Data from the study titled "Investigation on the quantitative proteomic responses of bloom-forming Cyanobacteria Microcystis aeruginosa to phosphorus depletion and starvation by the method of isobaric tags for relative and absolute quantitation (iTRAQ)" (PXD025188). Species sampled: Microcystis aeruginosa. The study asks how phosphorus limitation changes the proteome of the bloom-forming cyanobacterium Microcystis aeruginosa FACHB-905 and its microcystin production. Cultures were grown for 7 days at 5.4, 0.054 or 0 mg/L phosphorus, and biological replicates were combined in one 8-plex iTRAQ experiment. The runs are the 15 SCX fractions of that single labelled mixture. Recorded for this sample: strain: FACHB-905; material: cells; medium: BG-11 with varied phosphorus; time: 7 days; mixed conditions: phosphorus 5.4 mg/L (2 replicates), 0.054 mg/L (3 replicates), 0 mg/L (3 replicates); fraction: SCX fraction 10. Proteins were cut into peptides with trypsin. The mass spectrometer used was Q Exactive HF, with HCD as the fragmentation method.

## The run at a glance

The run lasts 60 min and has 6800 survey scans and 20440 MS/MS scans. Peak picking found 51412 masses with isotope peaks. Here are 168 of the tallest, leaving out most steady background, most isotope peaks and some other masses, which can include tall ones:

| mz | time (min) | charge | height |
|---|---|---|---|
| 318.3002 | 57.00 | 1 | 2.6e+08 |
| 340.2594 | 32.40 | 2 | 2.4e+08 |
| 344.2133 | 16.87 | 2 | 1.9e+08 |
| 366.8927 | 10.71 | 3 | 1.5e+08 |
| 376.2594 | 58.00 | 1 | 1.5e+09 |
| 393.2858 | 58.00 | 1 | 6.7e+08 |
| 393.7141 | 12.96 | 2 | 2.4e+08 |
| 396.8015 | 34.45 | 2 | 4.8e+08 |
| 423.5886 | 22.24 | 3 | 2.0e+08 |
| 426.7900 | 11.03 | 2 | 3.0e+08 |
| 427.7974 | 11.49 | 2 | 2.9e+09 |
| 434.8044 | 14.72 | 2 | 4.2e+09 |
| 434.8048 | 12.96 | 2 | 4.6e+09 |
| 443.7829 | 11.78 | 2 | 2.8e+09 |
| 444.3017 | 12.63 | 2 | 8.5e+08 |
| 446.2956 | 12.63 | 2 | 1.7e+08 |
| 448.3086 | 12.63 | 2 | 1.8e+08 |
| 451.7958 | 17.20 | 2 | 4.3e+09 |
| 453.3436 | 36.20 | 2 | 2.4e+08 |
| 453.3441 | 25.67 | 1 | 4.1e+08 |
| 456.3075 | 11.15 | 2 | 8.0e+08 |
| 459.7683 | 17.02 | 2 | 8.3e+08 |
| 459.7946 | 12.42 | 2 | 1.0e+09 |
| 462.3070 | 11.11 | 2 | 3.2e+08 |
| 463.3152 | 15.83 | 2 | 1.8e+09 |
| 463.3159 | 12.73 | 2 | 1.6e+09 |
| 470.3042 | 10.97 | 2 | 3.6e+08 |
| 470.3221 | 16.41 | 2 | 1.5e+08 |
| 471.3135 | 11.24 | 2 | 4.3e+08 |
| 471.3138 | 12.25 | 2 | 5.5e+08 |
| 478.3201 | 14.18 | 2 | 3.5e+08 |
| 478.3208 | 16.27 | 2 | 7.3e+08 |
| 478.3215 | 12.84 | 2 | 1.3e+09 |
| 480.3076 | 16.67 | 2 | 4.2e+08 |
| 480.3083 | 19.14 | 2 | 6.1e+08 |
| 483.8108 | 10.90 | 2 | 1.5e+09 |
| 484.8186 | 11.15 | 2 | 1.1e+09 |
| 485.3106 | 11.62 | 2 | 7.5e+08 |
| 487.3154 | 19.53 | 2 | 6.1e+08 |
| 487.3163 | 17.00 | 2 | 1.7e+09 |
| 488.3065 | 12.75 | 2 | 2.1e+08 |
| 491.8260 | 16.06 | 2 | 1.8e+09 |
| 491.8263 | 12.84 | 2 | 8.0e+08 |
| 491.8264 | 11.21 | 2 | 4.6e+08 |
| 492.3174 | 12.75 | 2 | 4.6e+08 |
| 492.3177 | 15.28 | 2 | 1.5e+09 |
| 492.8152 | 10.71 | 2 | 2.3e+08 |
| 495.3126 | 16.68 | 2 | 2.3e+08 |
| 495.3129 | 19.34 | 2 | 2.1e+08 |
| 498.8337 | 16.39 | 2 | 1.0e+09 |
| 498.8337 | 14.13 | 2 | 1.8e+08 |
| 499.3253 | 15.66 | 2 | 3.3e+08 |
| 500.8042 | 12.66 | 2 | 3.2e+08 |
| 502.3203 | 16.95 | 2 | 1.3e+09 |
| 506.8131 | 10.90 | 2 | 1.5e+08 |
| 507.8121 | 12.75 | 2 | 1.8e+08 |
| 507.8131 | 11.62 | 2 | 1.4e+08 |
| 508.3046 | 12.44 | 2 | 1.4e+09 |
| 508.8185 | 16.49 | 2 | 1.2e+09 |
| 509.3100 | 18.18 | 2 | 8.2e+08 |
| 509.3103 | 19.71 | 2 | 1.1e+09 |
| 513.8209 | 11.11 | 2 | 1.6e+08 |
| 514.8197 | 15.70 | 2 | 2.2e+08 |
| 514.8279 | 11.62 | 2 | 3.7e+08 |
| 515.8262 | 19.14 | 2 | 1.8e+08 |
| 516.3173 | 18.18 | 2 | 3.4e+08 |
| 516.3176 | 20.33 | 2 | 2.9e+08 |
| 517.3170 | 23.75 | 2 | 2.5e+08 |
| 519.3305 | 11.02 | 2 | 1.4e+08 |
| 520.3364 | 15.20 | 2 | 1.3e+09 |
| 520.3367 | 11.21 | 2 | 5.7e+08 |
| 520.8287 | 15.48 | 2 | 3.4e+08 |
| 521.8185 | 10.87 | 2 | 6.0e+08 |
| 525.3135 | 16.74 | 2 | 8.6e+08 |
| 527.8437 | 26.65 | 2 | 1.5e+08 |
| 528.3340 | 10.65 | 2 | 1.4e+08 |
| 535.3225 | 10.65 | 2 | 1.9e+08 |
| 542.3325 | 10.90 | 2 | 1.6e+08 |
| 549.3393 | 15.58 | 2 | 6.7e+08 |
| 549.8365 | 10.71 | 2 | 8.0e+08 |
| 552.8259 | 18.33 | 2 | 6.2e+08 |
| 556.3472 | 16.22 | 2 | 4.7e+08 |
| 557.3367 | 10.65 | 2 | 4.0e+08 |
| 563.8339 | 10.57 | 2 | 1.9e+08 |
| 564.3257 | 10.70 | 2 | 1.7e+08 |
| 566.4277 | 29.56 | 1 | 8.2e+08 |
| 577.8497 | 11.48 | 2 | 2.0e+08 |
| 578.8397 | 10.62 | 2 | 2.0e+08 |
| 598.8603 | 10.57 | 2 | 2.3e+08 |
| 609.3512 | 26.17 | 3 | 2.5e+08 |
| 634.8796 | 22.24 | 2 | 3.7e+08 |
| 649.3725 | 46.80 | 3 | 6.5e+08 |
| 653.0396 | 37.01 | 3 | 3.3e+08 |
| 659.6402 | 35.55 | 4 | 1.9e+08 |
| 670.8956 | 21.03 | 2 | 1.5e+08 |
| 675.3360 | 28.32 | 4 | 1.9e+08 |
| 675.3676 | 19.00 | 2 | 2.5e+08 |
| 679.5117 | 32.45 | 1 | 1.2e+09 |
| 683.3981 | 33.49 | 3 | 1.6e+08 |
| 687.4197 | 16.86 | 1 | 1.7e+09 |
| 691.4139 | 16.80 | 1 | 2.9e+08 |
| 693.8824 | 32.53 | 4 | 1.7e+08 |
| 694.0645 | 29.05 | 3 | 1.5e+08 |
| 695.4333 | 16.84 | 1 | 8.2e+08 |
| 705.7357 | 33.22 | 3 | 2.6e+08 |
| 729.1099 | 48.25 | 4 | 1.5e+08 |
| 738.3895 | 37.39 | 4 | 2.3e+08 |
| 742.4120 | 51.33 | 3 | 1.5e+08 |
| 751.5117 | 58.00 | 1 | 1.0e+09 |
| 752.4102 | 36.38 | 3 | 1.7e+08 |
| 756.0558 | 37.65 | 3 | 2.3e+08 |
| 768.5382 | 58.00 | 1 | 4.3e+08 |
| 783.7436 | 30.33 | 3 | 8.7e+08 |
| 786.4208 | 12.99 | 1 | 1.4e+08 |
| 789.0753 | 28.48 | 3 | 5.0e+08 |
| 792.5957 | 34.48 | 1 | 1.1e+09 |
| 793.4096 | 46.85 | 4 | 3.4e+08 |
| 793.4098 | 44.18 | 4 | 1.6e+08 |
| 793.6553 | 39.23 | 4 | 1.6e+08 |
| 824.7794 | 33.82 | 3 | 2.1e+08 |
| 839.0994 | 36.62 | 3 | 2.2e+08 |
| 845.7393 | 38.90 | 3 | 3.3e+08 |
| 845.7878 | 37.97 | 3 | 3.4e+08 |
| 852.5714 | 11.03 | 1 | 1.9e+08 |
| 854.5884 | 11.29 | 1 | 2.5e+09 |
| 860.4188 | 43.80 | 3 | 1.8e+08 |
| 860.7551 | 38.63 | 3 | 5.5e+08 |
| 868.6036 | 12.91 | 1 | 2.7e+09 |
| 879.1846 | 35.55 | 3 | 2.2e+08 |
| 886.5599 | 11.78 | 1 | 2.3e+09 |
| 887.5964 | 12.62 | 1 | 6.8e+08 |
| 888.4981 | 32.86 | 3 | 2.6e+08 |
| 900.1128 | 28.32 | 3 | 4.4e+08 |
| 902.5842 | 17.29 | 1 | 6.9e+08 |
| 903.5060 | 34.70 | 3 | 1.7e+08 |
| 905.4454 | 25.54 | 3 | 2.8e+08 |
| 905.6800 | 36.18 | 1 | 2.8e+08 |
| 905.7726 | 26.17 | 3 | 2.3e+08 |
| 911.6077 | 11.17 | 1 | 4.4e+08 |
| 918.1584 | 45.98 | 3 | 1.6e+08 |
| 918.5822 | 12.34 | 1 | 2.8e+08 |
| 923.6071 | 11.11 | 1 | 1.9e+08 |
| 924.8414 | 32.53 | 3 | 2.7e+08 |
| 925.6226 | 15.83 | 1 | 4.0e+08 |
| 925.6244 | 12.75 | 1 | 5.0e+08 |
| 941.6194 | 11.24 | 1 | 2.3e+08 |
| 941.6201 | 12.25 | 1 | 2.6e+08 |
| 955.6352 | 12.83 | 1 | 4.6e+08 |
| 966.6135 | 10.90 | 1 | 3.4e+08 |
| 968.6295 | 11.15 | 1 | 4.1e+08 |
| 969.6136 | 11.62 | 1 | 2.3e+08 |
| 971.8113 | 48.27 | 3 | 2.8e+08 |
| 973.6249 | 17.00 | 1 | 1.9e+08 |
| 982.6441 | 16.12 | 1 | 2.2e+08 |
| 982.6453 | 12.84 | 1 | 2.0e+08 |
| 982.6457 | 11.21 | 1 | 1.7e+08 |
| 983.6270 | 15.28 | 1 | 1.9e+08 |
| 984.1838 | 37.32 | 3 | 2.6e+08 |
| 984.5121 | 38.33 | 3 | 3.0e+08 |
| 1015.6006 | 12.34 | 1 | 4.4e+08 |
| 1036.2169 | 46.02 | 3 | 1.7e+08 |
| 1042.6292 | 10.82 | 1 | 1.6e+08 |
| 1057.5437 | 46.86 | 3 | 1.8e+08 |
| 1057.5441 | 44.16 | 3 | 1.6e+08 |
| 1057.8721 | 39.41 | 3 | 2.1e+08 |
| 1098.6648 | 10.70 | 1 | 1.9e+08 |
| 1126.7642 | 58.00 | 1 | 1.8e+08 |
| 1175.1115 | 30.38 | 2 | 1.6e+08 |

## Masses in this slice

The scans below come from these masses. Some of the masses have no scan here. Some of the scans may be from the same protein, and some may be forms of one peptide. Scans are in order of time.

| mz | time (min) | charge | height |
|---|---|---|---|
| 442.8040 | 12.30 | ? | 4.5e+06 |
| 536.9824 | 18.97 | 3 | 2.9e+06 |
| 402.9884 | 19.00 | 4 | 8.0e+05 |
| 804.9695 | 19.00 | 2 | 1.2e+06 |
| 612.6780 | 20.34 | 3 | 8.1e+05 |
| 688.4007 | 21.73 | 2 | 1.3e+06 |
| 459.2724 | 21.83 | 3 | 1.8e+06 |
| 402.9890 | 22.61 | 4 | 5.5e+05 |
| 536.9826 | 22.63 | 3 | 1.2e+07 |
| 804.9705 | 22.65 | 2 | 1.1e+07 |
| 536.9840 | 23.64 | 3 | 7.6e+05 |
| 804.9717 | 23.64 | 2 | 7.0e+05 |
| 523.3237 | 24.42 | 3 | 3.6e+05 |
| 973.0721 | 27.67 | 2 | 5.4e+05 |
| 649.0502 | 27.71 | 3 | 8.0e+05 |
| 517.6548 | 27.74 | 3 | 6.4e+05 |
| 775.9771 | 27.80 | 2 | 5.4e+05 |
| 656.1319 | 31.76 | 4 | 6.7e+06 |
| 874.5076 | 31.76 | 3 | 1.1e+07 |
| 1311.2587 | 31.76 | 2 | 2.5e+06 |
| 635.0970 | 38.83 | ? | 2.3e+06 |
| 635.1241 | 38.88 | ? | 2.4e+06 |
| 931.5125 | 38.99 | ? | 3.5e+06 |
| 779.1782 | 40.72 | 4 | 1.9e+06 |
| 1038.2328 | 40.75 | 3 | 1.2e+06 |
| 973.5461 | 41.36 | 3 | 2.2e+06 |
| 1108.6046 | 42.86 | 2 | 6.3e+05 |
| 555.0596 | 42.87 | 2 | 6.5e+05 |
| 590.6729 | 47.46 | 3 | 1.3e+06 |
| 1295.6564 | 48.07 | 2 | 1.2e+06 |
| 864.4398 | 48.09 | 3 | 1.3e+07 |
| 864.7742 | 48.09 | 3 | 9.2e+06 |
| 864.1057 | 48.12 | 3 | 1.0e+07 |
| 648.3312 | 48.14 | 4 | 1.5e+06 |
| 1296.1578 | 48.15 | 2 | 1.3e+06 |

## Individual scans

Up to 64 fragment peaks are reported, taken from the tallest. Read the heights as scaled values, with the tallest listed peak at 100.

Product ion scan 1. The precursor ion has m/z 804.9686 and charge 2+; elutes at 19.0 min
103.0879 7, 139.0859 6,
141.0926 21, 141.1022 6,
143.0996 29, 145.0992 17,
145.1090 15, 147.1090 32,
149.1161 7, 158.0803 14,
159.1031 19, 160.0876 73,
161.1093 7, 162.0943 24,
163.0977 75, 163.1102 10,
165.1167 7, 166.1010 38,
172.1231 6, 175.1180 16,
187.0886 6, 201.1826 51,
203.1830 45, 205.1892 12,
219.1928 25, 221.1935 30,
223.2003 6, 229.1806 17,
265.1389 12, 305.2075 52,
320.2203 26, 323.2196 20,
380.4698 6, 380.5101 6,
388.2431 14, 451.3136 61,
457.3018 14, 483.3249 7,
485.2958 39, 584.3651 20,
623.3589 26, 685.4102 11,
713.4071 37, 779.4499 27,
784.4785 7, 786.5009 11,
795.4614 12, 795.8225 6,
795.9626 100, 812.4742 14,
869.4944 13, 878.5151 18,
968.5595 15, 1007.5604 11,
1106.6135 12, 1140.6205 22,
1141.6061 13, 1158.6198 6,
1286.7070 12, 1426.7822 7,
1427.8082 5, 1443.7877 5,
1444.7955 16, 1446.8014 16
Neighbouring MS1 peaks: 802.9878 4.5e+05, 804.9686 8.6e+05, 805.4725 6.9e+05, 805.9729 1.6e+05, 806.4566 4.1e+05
Shortlist:
1. [+304.2054]-TPVEVGVGDK[+304.2054]	almost certain
Peak labels: 795.9626 is parent-H2O^2; 451.3136 is y1; 305.2075 is intact tag; 485.2958 is b2-H2O; 713.4071 is b4-H2O; 779.4499 is y5; 623.3589 is y3; 584.3651 is b3-H2O; 878.5151 is y6; 968.5595 is b7-H2O; 812.4742 is b5-H2O; 869.4944 is b6-H2O; 1007.5604 is y7; 1158.6198 is b9

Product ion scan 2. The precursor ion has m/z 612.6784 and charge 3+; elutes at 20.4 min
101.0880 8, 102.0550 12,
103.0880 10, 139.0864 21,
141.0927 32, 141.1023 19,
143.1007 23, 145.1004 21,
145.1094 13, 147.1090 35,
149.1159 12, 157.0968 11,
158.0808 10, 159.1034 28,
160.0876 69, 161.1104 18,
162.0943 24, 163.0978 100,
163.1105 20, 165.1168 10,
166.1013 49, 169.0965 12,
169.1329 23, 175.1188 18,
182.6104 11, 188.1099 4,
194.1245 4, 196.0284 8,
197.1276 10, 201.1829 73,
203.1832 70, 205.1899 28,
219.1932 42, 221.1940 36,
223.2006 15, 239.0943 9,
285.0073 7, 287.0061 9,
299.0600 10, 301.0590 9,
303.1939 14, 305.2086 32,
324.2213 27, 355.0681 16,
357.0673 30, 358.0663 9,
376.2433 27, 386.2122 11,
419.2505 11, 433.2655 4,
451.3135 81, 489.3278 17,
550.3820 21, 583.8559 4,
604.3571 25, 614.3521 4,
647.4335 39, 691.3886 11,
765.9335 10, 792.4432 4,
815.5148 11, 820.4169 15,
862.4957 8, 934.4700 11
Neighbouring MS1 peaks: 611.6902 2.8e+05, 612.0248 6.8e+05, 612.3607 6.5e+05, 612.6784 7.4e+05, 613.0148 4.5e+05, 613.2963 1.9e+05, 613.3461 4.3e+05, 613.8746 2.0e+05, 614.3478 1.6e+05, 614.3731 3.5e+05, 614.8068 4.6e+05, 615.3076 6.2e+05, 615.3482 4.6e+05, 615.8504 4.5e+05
Shortlist:
1. [+304.2054]-AIDSENSPAPVK[+304.2054]	almost certain
Peak labels: 451.3135 is y1; 647.4335 is y3; 305.2086 is intact tag; 376.2433 is b1; 324.2213 is y3^2; 604.3571 is b3; 550.3820 is y2; 489.3278 is b2; 820.4169 is b5; 102.0550 is immonium E; 815.5148 is y5; 691.3886 is b4; 934.4700 is b6

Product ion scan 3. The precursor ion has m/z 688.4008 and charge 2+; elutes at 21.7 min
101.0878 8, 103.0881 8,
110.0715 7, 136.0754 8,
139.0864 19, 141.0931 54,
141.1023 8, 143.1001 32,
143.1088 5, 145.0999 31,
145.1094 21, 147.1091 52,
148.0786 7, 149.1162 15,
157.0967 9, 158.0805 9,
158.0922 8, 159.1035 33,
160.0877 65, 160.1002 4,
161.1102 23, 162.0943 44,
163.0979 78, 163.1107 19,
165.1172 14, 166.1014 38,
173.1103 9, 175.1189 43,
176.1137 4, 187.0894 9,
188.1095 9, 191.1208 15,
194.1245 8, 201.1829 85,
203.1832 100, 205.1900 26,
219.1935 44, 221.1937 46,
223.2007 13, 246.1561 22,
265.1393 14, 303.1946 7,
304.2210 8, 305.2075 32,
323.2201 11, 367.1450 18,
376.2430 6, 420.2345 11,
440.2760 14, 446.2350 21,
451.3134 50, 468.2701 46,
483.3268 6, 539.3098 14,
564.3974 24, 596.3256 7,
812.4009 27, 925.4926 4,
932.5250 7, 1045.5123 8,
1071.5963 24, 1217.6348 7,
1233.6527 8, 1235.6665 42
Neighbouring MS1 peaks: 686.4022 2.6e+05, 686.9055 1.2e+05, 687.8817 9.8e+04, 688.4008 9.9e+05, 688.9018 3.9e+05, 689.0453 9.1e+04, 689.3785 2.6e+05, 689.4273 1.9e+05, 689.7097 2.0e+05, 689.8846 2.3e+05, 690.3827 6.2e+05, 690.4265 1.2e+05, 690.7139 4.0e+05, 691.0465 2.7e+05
Shortlist:
1. [+304.2054]-YAGTDIK[+304.2054]	highly likely
Peak labels: 451.3134 is y1; 468.2701 is b1; 305.2075 is intact tag; 812.4009 is b5; 564.3974 is y2; 539.3098 is b2; 440.2760 is a1; 136.0754 is immonium Y; 596.3256 is b3; 925.4926 is b6

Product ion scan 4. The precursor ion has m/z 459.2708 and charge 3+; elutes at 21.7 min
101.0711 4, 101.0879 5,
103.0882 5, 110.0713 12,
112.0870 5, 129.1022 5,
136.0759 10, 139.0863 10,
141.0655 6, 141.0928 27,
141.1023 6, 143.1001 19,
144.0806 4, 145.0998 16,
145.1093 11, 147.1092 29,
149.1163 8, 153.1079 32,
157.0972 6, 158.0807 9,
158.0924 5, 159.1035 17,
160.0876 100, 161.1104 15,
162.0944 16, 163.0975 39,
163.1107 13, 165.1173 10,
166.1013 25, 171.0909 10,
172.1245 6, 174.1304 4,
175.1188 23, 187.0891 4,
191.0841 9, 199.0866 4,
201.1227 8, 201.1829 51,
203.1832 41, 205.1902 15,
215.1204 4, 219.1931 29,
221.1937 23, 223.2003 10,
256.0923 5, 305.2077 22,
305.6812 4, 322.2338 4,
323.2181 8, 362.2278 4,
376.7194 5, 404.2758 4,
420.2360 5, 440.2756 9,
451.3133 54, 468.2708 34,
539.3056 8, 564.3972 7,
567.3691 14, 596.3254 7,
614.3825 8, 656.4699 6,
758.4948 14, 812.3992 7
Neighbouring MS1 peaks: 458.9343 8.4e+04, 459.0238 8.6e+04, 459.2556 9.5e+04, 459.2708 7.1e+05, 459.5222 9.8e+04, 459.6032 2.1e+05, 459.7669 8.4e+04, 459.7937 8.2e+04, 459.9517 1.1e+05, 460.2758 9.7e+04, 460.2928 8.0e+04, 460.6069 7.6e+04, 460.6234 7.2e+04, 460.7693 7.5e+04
The same neutral mass as scan 3, in a different charge state and at about the same time. Recurring here: that scan's b1, b2, b3, b5, y1 and y2.
Shortlist:
1. [+304.2054]-YAGTDIK[+304.2054]	highly likely
Peak labels: 451.3133 is y1; 468.2708 is b1; 305.2077 is intact tag; 136.0759 is immonium Y; 440.2756 is a1; 539.3056 is b2; 812.3992 is b5; 564.3972 is y2; 596.3254 is b3

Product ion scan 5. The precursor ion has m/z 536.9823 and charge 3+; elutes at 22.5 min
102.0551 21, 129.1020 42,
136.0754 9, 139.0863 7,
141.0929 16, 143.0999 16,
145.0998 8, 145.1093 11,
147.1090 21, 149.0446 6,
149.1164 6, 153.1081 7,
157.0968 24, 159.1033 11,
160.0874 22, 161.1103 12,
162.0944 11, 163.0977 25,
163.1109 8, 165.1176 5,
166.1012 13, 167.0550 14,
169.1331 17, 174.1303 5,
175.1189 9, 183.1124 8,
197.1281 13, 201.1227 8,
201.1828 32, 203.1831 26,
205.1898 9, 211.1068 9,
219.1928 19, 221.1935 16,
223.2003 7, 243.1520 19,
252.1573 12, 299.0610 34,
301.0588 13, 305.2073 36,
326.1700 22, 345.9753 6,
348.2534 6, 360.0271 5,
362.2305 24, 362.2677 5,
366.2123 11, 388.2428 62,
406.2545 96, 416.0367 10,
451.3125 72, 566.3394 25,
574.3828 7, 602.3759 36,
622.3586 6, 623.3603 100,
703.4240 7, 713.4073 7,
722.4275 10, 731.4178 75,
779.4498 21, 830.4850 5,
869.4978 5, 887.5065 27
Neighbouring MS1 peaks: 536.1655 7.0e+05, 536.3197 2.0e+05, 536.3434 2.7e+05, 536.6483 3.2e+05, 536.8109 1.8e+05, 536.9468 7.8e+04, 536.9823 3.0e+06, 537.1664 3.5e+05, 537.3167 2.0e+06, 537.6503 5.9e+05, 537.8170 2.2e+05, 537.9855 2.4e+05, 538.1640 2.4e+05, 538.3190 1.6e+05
The same neutral mass as scan 1, in a different charge state, but 4 min later. Shared peaks include scan 1's y1, y3 and y5.
Shortlist:
1. [+304.2054]-TPVEVGVGDK[+304.2054]	almost certain
Peak labels: 623.3603 is y3; 406.2545 is b1; 731.4178 is b4; 451.3125 is y1; 602.3759 is b3; 305.2073 is intact tag; 887.5065 is b6; 566.3394 is y2; 326.1700 is internal PVE; 102.0551 is immonium E; 779.4498 is y5; 722.4275 is y4; 574.3828 is a3; 713.4073 is b4-H2O; 703.4240 is a4; 830.4850 is b5; 869.4978 is b6-H2O

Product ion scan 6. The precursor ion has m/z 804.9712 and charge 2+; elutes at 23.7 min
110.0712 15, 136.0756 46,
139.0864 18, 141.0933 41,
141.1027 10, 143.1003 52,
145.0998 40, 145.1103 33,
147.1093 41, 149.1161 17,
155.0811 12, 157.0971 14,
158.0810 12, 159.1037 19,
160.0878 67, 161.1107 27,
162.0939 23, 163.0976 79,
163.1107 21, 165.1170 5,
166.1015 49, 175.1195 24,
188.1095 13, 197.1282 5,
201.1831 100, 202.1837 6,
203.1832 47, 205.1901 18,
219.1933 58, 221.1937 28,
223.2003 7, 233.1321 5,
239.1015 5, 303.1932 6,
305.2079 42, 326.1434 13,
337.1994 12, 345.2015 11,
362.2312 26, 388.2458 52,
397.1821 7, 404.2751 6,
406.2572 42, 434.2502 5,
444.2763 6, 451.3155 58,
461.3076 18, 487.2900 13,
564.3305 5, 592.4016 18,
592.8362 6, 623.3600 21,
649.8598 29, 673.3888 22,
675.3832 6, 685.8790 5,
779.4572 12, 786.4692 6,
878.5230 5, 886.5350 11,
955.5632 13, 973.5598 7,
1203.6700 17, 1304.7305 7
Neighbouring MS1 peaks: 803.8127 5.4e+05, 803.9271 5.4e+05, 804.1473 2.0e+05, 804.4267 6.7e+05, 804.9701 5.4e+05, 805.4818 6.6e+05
Same neutral mass as scan 5, in a different charge state. Recurring here: that scan's b1, y1, y3 and y5.
Shortlist:
1. [+304.2054]-TPVEVGVGDK[+304.2054]	highly likely
Peak labels: 451.3155 is y1; 305.2079 is intact tag; 406.2572 is b1; 623.3600 is y3; 1203.6700 is y9; 779.4572 is y5; 878.5230 is y6

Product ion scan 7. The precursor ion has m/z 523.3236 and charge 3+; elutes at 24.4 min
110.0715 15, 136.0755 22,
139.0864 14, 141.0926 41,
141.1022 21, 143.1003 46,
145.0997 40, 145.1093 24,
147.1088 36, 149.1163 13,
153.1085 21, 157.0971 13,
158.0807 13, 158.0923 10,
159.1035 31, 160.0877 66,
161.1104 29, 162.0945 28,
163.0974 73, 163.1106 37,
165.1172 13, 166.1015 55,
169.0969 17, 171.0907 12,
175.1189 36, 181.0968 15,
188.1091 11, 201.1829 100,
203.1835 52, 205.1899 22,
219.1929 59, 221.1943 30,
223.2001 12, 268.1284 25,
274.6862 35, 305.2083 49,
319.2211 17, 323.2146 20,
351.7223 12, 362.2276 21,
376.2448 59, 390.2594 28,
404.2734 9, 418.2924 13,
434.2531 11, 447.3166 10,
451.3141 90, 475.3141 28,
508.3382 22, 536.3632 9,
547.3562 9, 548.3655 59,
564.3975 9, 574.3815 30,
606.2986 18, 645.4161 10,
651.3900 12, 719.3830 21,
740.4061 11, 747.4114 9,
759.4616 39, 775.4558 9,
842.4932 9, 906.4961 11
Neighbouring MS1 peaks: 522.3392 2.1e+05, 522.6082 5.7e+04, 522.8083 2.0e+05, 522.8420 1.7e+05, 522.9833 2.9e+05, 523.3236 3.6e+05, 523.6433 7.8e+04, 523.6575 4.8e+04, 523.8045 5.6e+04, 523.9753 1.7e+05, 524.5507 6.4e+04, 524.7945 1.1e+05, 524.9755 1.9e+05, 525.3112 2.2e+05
Shortlist:
1. [+304.2054]-GIVAGGM[+15.9949]IPK[+304.2054] at M+1	almost certain
Peak labels: 451.3141 is y1; 548.3655 is y2; 305.2083 is intact tag; 759.4616 is b6; 274.6862 is y2^2; 574.3815 is b3; 475.3141 is b2; 362.2276 is b1; 906.4961 is b7; 645.4161 is b4; 447.3166 is a2; 842.4932 is b7-CH4SO

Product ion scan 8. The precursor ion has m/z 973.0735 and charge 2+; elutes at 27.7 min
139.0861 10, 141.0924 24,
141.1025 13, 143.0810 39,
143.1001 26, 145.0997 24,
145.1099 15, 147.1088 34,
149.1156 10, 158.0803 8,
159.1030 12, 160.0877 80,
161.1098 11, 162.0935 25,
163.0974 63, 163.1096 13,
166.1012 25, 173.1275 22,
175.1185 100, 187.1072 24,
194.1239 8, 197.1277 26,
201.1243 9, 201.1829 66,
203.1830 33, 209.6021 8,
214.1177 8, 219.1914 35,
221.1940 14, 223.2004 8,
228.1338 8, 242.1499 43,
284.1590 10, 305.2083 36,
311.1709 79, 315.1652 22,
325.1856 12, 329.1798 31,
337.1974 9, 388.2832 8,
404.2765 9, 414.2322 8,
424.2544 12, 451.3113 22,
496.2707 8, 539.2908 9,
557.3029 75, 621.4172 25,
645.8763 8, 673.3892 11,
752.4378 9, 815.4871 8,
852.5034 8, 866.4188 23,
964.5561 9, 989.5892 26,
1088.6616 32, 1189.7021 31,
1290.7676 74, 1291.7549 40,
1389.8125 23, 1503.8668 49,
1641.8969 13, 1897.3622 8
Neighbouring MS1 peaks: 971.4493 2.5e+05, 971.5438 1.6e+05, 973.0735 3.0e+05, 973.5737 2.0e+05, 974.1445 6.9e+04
Shortlist:
1. AAVSINVTTVK[+304.2054]PLGDR	almost certain
Peak labels: 175.1185 is y1; 311.1709 is b4-H2O; 557.3029 is y5; 1290.7676 is y9; 1503.8668 is y11; 242.1499 is b3; 143.0810 is b2; 305.2083 is intact tag; 1088.6616 is y7; 1189.7021 is y8; 329.1798 is b4; 989.5892 is y6; 187.1072 is internal VS; 1389.8125 is y10; 315.1652 is internal SIN; 424.2544 is b5-H2O; 964.5561 is parent-NH3^2; 539.2908 is b6-NH3; 752.4378 is y11^2; 414.2322 is internal VSIN; 214.1177 is internal NV; 645.8763 is y9^2; 228.1338 is internal IN; 852.5034 is y13^2

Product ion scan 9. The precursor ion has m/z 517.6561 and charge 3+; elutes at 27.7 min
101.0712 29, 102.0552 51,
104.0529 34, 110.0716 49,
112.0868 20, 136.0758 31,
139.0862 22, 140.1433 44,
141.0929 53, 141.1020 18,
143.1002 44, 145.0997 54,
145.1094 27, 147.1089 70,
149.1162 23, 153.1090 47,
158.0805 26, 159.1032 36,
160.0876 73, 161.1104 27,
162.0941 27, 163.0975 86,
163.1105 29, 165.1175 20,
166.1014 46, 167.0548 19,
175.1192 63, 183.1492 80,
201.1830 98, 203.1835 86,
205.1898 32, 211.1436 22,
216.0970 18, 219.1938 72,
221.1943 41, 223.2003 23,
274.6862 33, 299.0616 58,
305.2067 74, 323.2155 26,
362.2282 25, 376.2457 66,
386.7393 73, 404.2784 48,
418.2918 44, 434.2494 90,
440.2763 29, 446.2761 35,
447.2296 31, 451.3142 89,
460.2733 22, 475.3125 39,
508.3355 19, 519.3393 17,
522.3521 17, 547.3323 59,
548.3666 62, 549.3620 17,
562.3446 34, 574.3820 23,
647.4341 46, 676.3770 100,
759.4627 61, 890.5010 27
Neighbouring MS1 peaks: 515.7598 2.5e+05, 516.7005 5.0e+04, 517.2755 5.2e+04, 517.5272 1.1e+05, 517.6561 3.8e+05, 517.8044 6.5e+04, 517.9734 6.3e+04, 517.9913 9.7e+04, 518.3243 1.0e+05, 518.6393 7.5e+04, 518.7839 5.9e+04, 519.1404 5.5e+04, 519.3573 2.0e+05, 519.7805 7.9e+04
Shortlist:
1. [+304.2054]-GIVAGGMIPK[+304.2054]	highly likely
Peak labels: 451.3142 is y1; 548.3666 is y2; 759.4627 is b6; 475.3125 is b2; 104.0529 is immonium M; 274.6862 is y2^2; 890.5010 is b7; 362.2282 is b1; 574.3820 is b3

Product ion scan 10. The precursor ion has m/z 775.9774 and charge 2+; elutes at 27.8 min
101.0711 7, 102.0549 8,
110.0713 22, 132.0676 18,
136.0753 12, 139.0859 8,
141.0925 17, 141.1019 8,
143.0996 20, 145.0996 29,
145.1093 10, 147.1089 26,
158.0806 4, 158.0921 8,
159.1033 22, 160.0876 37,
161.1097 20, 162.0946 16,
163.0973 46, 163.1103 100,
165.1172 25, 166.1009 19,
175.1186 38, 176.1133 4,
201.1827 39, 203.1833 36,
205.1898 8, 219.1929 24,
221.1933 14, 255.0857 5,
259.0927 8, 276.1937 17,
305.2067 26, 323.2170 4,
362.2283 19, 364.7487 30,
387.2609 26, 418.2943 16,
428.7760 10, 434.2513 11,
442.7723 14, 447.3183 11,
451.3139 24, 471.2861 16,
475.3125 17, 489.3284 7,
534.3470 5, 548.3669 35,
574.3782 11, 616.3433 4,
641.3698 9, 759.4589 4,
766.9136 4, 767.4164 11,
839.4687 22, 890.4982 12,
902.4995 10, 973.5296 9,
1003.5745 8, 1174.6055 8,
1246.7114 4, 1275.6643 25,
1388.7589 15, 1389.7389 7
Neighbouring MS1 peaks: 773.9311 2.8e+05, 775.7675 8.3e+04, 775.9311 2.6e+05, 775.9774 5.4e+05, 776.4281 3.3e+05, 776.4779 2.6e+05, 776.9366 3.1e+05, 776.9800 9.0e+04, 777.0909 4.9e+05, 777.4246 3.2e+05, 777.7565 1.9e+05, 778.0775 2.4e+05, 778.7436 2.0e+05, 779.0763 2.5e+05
Same neutral mass as scan 9, in a different charge state and at about the same time. Shared peaks include that scan's b1, b2, b3, b6, b7, y1 and y2.
Shortlist:
1. [+304.2054]-GIVAGGMIPK[+304.2054]	highly likely
Peak labels: 548.3669 is y2; 305.2067 is intact tag; 451.3139 is y1; 362.2283 is b1; 475.3125 is b2; 890.4982 is b7; 574.3782 is b3; 447.3183 is a2; 1003.5745 is b8; 759.4589 is b6

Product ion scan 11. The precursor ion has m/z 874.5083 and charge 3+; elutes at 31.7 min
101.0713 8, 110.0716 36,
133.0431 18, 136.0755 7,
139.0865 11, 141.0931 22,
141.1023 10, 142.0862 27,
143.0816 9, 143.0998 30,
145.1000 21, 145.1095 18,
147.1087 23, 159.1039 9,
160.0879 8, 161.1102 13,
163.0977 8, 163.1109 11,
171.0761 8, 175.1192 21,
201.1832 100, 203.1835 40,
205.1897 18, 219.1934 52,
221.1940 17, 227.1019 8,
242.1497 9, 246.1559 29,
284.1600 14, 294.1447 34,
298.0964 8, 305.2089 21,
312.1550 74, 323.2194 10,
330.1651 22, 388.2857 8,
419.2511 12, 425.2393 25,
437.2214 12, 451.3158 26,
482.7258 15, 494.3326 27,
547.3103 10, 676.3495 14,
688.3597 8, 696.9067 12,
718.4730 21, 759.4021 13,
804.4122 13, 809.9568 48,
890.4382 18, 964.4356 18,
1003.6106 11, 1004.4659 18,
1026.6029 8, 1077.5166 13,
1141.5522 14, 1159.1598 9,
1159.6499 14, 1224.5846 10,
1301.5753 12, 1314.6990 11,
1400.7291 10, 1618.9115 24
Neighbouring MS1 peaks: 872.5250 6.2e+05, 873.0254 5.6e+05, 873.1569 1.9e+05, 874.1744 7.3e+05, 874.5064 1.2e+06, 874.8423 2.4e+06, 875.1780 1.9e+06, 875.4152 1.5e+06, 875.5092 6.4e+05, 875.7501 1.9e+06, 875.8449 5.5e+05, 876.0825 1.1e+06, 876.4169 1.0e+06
Shortlist:
1. [+42.0106]-VSTIQK[+304.2054]PEFEEIRPGIK[+304.2054]	highly likely
Peak labels: 312.1550 is b3-H2O; 809.9568 is y11^2; 494.3326 is y6^2; 142.0862 is b1; 451.3158 is y1; 425.2393 is b4-H2O; 1618.9115 is y11; 330.1651 is b3; 718.4730 is y4; 696.9067 is y9^2; 1003.6106 is b6; 101.0713 is immonium Q

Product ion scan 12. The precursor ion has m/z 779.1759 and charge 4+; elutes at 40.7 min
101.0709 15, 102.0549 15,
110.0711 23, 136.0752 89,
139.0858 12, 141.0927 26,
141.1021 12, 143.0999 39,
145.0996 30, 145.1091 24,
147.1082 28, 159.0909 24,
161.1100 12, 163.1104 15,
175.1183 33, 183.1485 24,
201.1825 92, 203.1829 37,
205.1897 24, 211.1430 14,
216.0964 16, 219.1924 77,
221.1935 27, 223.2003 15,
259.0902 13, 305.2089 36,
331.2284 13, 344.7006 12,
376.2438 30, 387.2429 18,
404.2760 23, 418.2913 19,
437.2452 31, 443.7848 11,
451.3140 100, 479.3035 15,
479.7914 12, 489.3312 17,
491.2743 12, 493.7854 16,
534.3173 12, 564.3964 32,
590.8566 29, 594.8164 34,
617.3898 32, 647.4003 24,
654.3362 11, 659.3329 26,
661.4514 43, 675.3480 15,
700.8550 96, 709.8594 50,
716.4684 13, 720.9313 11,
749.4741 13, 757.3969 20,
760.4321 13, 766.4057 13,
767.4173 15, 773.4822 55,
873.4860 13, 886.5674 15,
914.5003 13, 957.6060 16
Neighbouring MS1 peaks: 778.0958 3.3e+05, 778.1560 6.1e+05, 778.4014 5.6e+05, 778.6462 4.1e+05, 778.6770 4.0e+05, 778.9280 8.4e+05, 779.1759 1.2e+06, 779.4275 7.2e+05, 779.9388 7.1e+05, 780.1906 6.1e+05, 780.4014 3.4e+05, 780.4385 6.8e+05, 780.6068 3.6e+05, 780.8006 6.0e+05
Shortlist:
1. [+304.2054]-VHFANISDETIIAYVDTEEPLK[+304.2054] at M+1	highly likely
Peak labels: 451.3140 is y1; 700.8550 is b10-H2O^2; 136.0752 is immonium Y; 709.8594 is b10^2; 661.4514 is y3; 305.2089 is intact tag; 594.8164 is b8^2; 564.3964 is y2; 437.2452 is b5^2; 659.3329 is b9^2; 183.1485 is internal PL-CO; 110.0711 is immonium H; 404.2760 is b1; 757.3969 is b11-H2O^2; 387.2429 is y4-NH3^2; 493.7854 is b6^2; 102.0549 is immonium E; 211.1430 is internal PL; 766.4057 is b11^2; 259.0902 is internal EE; 873.4860 is b5; 331.2284 is y3^2; 344.7006 is b3^2

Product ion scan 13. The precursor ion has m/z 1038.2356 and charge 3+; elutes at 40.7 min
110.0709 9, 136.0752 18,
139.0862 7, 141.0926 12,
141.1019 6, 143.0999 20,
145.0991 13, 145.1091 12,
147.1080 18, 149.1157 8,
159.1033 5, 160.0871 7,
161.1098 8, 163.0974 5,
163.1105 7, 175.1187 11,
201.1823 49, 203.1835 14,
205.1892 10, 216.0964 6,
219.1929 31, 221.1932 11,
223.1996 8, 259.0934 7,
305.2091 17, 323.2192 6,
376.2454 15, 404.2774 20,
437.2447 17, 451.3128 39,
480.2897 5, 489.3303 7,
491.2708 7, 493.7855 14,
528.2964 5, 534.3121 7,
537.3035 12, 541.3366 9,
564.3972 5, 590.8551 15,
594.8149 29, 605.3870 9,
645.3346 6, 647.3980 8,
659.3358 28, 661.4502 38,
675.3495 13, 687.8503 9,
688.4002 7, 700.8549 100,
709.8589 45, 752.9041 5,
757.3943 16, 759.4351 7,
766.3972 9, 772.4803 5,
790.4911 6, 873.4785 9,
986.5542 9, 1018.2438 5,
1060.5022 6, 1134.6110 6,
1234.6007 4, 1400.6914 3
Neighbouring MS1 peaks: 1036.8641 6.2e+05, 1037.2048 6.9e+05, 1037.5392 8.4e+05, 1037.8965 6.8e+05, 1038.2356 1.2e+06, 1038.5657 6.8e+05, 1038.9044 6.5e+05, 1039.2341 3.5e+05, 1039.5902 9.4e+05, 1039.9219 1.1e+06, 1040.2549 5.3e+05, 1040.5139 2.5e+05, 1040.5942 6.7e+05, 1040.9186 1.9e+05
Shortlist:
1. [+304.2054]-VHFANISDETIIAYVDTEEPLK[+304.2054]	highly likely
Peak labels: 700.8549 is b10-H2O^2; 709.8589 is b10^2; 451.3128 is y1; 661.4502 is y3; 594.8149 is b8^2; 659.3358 is b9^2; 404.2774 is b1; 136.0752 is immonium Y; 437.2447 is b5^2; 305.2091 is intact tag; 757.3943 is b11-H2O^2; 493.7855 is b6^2; 537.3035 is b7^2; 110.0709 is immonium H; 873.4785 is b5; 541.3366 is b2; 766.3972 is b11^2; 986.5542 is b6; 688.4002 is b3; 759.4351 is b4; 790.4911 is y4; 528.2964 is b7-H2O^2; 564.3972 is y2; 772.4803 is y4-H2O; 1400.6914 is b10-H2O

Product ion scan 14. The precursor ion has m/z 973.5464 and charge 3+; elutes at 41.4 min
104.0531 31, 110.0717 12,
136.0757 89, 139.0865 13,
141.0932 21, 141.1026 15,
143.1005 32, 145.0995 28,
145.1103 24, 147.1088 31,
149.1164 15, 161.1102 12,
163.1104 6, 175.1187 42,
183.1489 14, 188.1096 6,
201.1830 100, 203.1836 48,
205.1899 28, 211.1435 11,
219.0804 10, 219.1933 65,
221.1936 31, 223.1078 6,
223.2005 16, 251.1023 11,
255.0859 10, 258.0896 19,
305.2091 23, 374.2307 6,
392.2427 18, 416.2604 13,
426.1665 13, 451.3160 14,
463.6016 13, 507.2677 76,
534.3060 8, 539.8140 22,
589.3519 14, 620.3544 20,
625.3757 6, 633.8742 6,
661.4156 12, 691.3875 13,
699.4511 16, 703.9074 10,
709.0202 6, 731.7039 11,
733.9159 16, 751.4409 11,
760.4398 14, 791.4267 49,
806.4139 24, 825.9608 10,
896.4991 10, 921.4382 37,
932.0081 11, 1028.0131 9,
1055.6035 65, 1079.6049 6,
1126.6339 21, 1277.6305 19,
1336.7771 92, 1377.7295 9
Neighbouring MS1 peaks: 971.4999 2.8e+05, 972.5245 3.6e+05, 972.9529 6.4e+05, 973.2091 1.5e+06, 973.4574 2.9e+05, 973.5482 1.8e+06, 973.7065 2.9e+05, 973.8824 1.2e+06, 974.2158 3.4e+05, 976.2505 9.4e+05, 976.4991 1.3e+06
Shortlist:
1. [+304.2054]-SDIADDLK[+304.2054]DPLAPC[+57.0215]VGLILQR at M+1	almost certain
Peak labels: 1336.7771 is y12; 507.2677 is b2; 1055.6035 is y9; 791.4267 is b9^2; 175.1187 is y1; 921.4382 is b6; 806.4139 is b5; 305.2091 is intact tag; 1126.6339 is y10; 620.3544 is b3; 392.2427 is b1; 733.9159 is b8^2; 699.4511 is y6; 416.2604 is y3; 691.3875 is b4; 661.4156 is internal DLK[+304.2054]; 932.0081 is b12^2; 896.4991 is b11^2

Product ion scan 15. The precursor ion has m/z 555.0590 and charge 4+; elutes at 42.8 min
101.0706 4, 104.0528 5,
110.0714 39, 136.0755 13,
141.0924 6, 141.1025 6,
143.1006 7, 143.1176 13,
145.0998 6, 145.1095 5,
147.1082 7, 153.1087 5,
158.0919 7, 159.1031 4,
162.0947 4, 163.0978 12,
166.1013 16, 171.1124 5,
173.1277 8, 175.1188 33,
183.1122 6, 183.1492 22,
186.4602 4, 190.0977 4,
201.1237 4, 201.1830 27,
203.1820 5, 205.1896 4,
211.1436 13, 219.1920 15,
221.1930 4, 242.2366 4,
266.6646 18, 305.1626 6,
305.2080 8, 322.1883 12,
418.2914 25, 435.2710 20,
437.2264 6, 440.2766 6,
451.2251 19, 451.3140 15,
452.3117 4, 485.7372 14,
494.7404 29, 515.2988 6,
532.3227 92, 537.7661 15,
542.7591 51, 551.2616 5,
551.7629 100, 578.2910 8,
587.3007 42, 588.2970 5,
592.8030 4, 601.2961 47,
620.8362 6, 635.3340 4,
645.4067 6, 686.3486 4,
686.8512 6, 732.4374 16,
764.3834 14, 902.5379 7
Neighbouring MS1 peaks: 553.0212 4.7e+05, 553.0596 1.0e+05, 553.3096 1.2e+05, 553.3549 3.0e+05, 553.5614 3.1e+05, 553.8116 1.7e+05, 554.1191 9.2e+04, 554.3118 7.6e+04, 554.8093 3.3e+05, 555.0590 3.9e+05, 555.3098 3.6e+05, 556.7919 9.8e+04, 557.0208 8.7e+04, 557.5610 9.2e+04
Shortlist:
1. [+304.2054]-LEGC[+57.0215]HSNVIGLSLPLFR at M+1	almost certain
Peak labels: 551.7629 is b7^2; 532.3227 is y4; 542.7591 is b7-H2O^2; 601.2961 is b8^2; 110.0714 is immonium H; 175.1188 is y1; 494.7404 is b6^2; 418.2914 is b1; 183.1492 is internal LP-CO; 435.2710 is y3; 451.2251 is b5^2; 266.6646 is y4^2; 732.4374 is y6; 485.7372 is b6-H2O^2; 764.3834 is b4; 143.1176 is internal IG-CO; 211.1436 is internal LP; 322.1883 is y2; 305.2080 is intact tag; 173.1277 is internal LS-CO; 902.5379 is y8; 158.0919 is y1-NH3; 686.8512 is b10^2 isotope; 515.2988 is y4-NH3; 183.1122 is internal LS-H2O; 305.1626 is y2-NH3; 645.4067 is y5; 171.1124 is internal IG; 686.3486 is b10^2; 201.1237 is internal LS

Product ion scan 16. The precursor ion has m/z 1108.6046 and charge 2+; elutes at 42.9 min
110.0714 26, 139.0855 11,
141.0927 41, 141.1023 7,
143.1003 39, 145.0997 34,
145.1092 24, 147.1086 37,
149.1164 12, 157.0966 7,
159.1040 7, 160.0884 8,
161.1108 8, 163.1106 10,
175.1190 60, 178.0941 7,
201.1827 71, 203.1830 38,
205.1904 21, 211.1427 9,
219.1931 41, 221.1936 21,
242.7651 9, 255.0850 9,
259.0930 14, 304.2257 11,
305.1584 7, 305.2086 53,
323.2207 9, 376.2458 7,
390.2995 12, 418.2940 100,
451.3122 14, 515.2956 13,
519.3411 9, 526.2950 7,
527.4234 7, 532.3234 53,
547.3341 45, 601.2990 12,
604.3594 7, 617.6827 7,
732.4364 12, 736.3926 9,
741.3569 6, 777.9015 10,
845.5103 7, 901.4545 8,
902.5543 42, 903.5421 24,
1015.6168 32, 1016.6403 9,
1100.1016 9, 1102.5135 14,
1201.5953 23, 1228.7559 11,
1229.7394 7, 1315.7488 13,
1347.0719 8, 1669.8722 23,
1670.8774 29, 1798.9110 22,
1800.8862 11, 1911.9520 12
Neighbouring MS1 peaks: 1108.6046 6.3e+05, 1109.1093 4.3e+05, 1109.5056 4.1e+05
Shortlist:
1. [+304.2054]-LEGC[+57.0215]HSNVIGLSLPLFR	almost certain
Peak labels: 418.2940 is b1; 175.1190 is y1; 532.3234 is y4; 305.2086 is intact tag; 547.3341 is b2; 902.5543 is y8; 1015.6168 is y9; 1670.8774 is y15 isotope; 110.0714 is immonium H; 1201.5953 is b8; 1669.8722 is y15; 1798.9110 is y16; 1102.5135 is b7; 515.2956 is y4-NH3; 1315.7488 is y12; 732.4364 is y6; 390.2995 is a1; 601.2990 is b8^2; 1228.7559 is y11; 777.9015 is b12-NH3^2; 211.1427 is internal LP; 519.3411 is a2; 1100.1016 is parent-NH3^2; 901.4545 is b5; 305.1584 is y2-NH3; 604.3594 is b3; 845.5103 is y7

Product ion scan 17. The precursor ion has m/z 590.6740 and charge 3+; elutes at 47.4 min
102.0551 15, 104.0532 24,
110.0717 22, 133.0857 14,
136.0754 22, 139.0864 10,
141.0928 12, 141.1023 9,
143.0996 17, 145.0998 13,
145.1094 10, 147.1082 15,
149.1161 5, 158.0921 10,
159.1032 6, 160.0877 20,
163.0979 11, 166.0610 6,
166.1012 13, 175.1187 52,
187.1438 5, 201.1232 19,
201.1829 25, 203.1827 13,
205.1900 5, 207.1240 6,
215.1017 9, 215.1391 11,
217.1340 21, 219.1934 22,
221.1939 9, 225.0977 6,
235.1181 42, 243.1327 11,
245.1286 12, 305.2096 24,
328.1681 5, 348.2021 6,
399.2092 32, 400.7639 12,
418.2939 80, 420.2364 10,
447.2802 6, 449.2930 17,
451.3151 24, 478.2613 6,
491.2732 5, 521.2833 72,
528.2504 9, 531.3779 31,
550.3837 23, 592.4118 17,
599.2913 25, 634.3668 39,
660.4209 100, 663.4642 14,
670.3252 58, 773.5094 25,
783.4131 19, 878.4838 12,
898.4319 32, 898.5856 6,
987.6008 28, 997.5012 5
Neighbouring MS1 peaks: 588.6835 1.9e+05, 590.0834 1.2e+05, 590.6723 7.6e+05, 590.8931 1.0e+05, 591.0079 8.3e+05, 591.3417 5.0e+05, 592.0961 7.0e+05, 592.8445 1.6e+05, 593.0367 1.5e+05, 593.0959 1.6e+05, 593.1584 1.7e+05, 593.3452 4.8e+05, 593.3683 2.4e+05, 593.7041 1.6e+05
Shortlist:
1. [+304.2054]-ILELVDIAAESHR	almost certain
Peak labels: 660.4209 is b3; 418.2939 is b1; 670.3252 is y6; 175.1187 is y1; 898.4319 is y8; 399.2092 is y3; 531.3779 is b2; 987.6008 is b6; 773.5094 is b4; 599.2913 is y5; 305.2096 is intact tag; 110.0717 is immonium H; 783.4131 is y7; 102.0551 is immonium E; 243.1327 is internal LE; 215.1391 is internal LE-CO; 158.0921 is y1-NH3; 528.2504 is y4; 215.1017 is internal VD; 225.0977 is internal SH; 997.5012 is y9

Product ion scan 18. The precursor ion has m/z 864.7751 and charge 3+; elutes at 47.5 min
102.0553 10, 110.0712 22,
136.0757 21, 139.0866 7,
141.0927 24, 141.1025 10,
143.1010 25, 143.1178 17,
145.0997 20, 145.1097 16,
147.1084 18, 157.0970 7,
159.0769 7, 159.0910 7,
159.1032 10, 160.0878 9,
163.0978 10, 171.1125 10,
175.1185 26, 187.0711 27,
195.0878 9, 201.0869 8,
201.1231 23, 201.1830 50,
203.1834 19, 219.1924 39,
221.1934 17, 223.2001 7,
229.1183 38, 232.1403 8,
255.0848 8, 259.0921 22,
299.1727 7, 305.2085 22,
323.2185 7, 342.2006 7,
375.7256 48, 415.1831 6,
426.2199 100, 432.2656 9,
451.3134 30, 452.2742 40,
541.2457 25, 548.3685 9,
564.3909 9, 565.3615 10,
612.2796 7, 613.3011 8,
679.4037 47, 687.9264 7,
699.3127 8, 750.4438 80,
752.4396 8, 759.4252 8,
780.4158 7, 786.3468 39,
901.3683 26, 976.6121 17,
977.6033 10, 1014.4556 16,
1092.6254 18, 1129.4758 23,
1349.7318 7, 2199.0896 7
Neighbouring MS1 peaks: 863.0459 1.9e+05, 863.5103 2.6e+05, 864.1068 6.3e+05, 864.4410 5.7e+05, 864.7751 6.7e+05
Shortlist:
1. [+304.2054]-FLNALIDAEGIDLDSSAN[+0.9840]GHGR at M+2	highly likely
Peak labels: 426.2199 is y4; 750.4438 is b4; 679.4037 is b3; 452.2742 is b1; 786.3468 is y8; 229.1183 is internal ID; 187.0711 is internal DA; 175.1185 is y1; 901.3683 is y9; 541.2457 is y5; 201.1231 is internal ID-CO; 1129.4758 is y11; 110.0712 is immonium H; 305.2085 is intact tag; 976.6121 is b6; 143.1178 is internal GI-CO; 1014.4556 is y10; 102.0553 is immonium E; 171.1125 is internal GI; 565.3615 is b2; 195.0878 is internal GH; 699.3127 is y7; 232.1403 is y2; 201.0869 is internal AE; 342.2006 is internal LID; 159.0769 is internal SA; 612.2796 is y6; 299.1727 is internal LNA; 415.1831 is internal EGID

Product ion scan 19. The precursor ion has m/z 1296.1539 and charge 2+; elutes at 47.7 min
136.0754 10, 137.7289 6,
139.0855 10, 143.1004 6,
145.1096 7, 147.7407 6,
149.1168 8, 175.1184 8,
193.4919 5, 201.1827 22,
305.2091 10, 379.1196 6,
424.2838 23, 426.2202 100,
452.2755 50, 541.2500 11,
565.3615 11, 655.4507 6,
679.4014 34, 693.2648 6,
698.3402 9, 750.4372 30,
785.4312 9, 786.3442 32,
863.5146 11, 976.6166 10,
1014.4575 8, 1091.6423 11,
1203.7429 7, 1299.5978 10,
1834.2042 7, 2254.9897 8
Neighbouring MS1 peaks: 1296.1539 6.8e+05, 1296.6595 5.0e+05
Shortlist:
1. [+304.2054]-FLNALIDAEGIDLDSSAN[+0.9840]GHGR at M+1	highly likely
Peak labels: 426.2202 is y4; 452.2755 is b1; 679.4014 is b3; 786.3442 is y8; 750.4372 is b4; 424.2838 is a1; 541.2500 is y5; 1091.6423 is b7; 565.3615 is b2; 863.5146 is b5; 1299.5978 is y13; 976.6166 is b6; 305.2091 is intact tag; 175.1184 is y1; 1014.4575 is y10

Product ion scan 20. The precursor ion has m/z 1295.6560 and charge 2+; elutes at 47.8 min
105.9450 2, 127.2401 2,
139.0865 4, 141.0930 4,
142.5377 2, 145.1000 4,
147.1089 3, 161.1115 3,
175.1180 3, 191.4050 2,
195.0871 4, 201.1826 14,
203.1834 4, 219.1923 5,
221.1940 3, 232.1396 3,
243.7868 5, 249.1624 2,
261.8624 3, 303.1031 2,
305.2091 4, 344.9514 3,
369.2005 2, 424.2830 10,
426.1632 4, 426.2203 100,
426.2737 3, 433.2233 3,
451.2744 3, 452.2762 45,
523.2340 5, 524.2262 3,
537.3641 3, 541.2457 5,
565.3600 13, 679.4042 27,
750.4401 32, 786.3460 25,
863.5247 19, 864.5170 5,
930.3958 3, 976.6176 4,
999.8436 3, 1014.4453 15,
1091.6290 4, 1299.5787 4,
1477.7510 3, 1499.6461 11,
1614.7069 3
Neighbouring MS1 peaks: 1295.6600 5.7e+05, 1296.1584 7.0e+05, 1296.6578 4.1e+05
Shortlist:
1. [+304.2054]-FLNALIDAEGIDLDSSAN[+0.9840]GHGR	almost certain
Peak labels: 426.2203 is y4; 452.2762 is b1; 750.4401 is b4; 679.4042 is b3; 786.3460 is y8; 863.5247 is b5; 1014.4453 is y10; 565.3600 is b2; 1499.6461 is y15; 424.2830 is a1; 541.2457 is y5; 1299.5787 is y13; 195.0871 is internal GH; 1091.6290 is b7; 305.2091 is intact tag; 976.6176 is b6; 232.1396 is y2; 537.3641 is a2; 1614.7069 is y16; 175.1180 is y1; 524.2262 is y5-NH3; 369.2005 is y3

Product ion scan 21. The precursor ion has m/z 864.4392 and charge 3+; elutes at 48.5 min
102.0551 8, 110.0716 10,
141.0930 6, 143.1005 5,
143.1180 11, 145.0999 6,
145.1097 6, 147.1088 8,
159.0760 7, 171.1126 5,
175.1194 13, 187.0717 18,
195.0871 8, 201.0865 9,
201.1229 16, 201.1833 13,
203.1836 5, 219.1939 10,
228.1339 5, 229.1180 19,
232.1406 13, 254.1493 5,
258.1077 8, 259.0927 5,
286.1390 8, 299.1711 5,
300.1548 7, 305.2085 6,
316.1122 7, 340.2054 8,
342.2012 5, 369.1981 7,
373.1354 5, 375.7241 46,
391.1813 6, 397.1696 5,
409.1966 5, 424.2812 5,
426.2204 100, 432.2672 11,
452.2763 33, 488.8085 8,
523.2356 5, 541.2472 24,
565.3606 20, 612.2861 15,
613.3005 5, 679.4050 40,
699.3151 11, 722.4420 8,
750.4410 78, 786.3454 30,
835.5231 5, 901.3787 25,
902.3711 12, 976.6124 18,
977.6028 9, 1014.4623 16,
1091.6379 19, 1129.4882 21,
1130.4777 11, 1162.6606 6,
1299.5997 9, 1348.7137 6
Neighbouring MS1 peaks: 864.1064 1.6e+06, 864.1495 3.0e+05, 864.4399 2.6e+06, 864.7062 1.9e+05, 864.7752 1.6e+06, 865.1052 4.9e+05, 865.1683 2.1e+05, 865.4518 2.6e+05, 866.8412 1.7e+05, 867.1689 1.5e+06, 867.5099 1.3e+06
Shortlist:
1. [+304.2054]-FLNALIDAEGIDLDSSAN[+0.9840]GHGR at M+1	highly likely
Peak labels: 426.2204 is y4; 750.4410 is b4; 679.4050 is b3; 452.2763 is b1; 786.3454 is y8; 901.3787 is y9; 541.2472 is y5; 1129.4882 is y11; 565.3606 is b2; 229.1180 is internal ID; 1091.6379 is b7; 187.0717 is internal DA; 976.6124 is b6; 201.1229 is internal ID-CO; 1014.4623 is y10; 612.2861 is y6; 232.1406 is y2; 175.1194 is y1; 699.3151 is y7; 143.1180 is internal GI-CO; 110.0716 is immonium H; 1299.5997 is y13; 201.0865 is internal AE; 195.0871 is internal GH; 102.0551 is immonium E; 286.1390 is internal GID; 258.1077 is internal AEG; 369.1981 is y3; 159.0760 is internal SA; 300.1548 is internal IDA; 316.1122 is internal DAE; 1162.6606 is b8; 373.1354 is internal DAEG; 409.1966 is y4-NH3; 424.2812 is a1; 342.2012 is internal LID; 299.1711 is internal LNA; 171.1126 is internal GI; 228.1339 is internal LN

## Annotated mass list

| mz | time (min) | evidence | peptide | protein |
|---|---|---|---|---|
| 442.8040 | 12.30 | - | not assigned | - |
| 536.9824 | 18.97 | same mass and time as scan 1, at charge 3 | [+304.2054]-TPVEVGVGDK[+304.2054] | groES |
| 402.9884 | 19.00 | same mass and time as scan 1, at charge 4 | [+304.2054]-TPVEVGVGDK[+304.2054] | groES |
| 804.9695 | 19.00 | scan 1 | [+304.2054]-TPVEVGVGDK[+304.2054] | groES |
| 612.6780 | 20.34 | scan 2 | [+304.2054]-AIDSENSPAPVK[+304.2054] | acsF |
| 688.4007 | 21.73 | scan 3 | [+304.2054]-YAGTDIK[+304.2054] | groES |
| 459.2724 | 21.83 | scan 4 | [+304.2054]-YAGTDIK[+304.2054] | groES |
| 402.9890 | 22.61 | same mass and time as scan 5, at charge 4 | [+304.2054]-TPVEVGVGDK[+304.2054] | groES |
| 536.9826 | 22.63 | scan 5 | [+304.2054]-TPVEVGVGDK[+304.2054] | groES |
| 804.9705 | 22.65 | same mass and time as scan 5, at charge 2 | [+304.2054]-TPVEVGVGDK[+304.2054] | groES |
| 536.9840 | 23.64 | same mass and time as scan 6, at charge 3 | [+304.2054]-TPVEVGVGDK[+304.2054] | groES |
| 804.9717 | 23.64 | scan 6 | [+304.2054]-TPVEVGVGDK[+304.2054] | groES |
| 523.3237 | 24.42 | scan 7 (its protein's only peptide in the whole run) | [+304.2054]-GIVAGGM[+15.9949]IPK[+304.2054] at M+1 | argB (rests on one peptide) |
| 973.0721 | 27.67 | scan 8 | AAVSINVTTVK[+304.2054]PLGDR | groES |
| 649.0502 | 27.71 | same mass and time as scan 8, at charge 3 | AAVSINVTTVK[+304.2054]PLGDR | groES |
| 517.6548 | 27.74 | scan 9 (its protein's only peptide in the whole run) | [+304.2054]-GIVAGGMIPK[+304.2054] | argB (rests on one peptide) |
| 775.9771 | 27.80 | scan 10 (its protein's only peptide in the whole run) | [+304.2054]-GIVAGGMIPK[+304.2054] | argB (rests on one peptide) |
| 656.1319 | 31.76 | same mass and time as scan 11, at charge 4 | [+42.0106]-VSTIQK[+304.2054]PEFEEIRPGIK[+304.2054] | acsF |
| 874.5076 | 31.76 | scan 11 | [+42.0106]-VSTIQK[+304.2054]PEFEEIRPGIK[+304.2054] | acsF |
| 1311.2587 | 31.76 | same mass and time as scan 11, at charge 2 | [+42.0106]-VSTIQK[+304.2054]PEFEEIRPGIK[+304.2054] | acsF |
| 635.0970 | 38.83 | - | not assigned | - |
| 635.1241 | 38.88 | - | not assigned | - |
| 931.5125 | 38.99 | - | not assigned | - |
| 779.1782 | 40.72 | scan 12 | [+304.2054]-VHFANISDETIIAYVDTEEPLK[+304.2054] at M+1 | MAE_24240 |
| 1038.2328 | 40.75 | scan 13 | [+304.2054]-VHFANISDETIIAYVDTEEPLK[+304.2054] | MAE_24240 |
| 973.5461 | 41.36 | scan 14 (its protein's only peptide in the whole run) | [+304.2054]-SDIADDLK[+304.2054]DPLAPC[+57.0215]VGLILQR at M+1 | chlH (rests on one peptide) |
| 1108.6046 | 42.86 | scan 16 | [+304.2054]-LEGC[+57.0215]HSNVIGLSLPLFR | MAE_24240 |
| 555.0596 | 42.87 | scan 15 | [+304.2054]-LEGC[+57.0215]HSNVIGLSLPLFR at M+1 | MAE_24240 |
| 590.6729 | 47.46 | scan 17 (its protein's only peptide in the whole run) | [+304.2054]-ILELVDIAAESHR | der (rests on one peptide) |
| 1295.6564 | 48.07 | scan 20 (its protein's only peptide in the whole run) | [+304.2054]-FLNALIDAEGIDLDSSAN[+0.9840]GHGR | abrB (rests on one peptide) |
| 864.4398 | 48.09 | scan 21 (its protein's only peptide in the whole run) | [+304.2054]-FLNALIDAEGIDLDSSAN[+0.9840]GHGR at M+1 | abrB (rests on one peptide) |
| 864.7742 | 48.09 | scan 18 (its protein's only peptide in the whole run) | [+304.2054]-FLNALIDAEGIDLDSSAN[+0.9840]GHGR at M+2 | abrB (rests on one peptide) |
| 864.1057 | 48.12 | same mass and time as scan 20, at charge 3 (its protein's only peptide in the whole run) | [+304.2054]-FLNALIDAEGIDLDSSAN[+0.9840]GHGR | abrB (rests on one peptide) |
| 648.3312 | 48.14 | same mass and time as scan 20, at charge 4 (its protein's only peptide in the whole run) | [+304.2054]-FLNALIDAEGIDLDSSAN[+0.9840]GHGR | abrB (rests on one peptide) |
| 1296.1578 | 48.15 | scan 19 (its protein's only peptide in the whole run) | [+304.2054]-FLNALIDAEGIDLDSSAN[+0.9840]GHGR at M+1 | abrB (rests on one peptide) |

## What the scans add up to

- Scans 1, 3, 4, 5, 6 and 8: 3 peptides of Co-chaperonin GroES (groES, B0JUI1). These scans cover residues 2-17, 63-72 and 78-84 of its 103 residues.
- Scans 2 and 11: 2 peptides of Magnesium-protoporphyrin IX monomethyl ester [oxidative] cyclase (acsF, B0JQ22). These scans cover residues 2-18 and 313-324 of its 358 residues.
- Scans 12, 13, 15 and 16: 2 peptides of Nucleoside triphosphate pyrophosphatase (MAE_24240, B0JH94). These scans cover residues 126-147 and 165-181 of its 195 residues.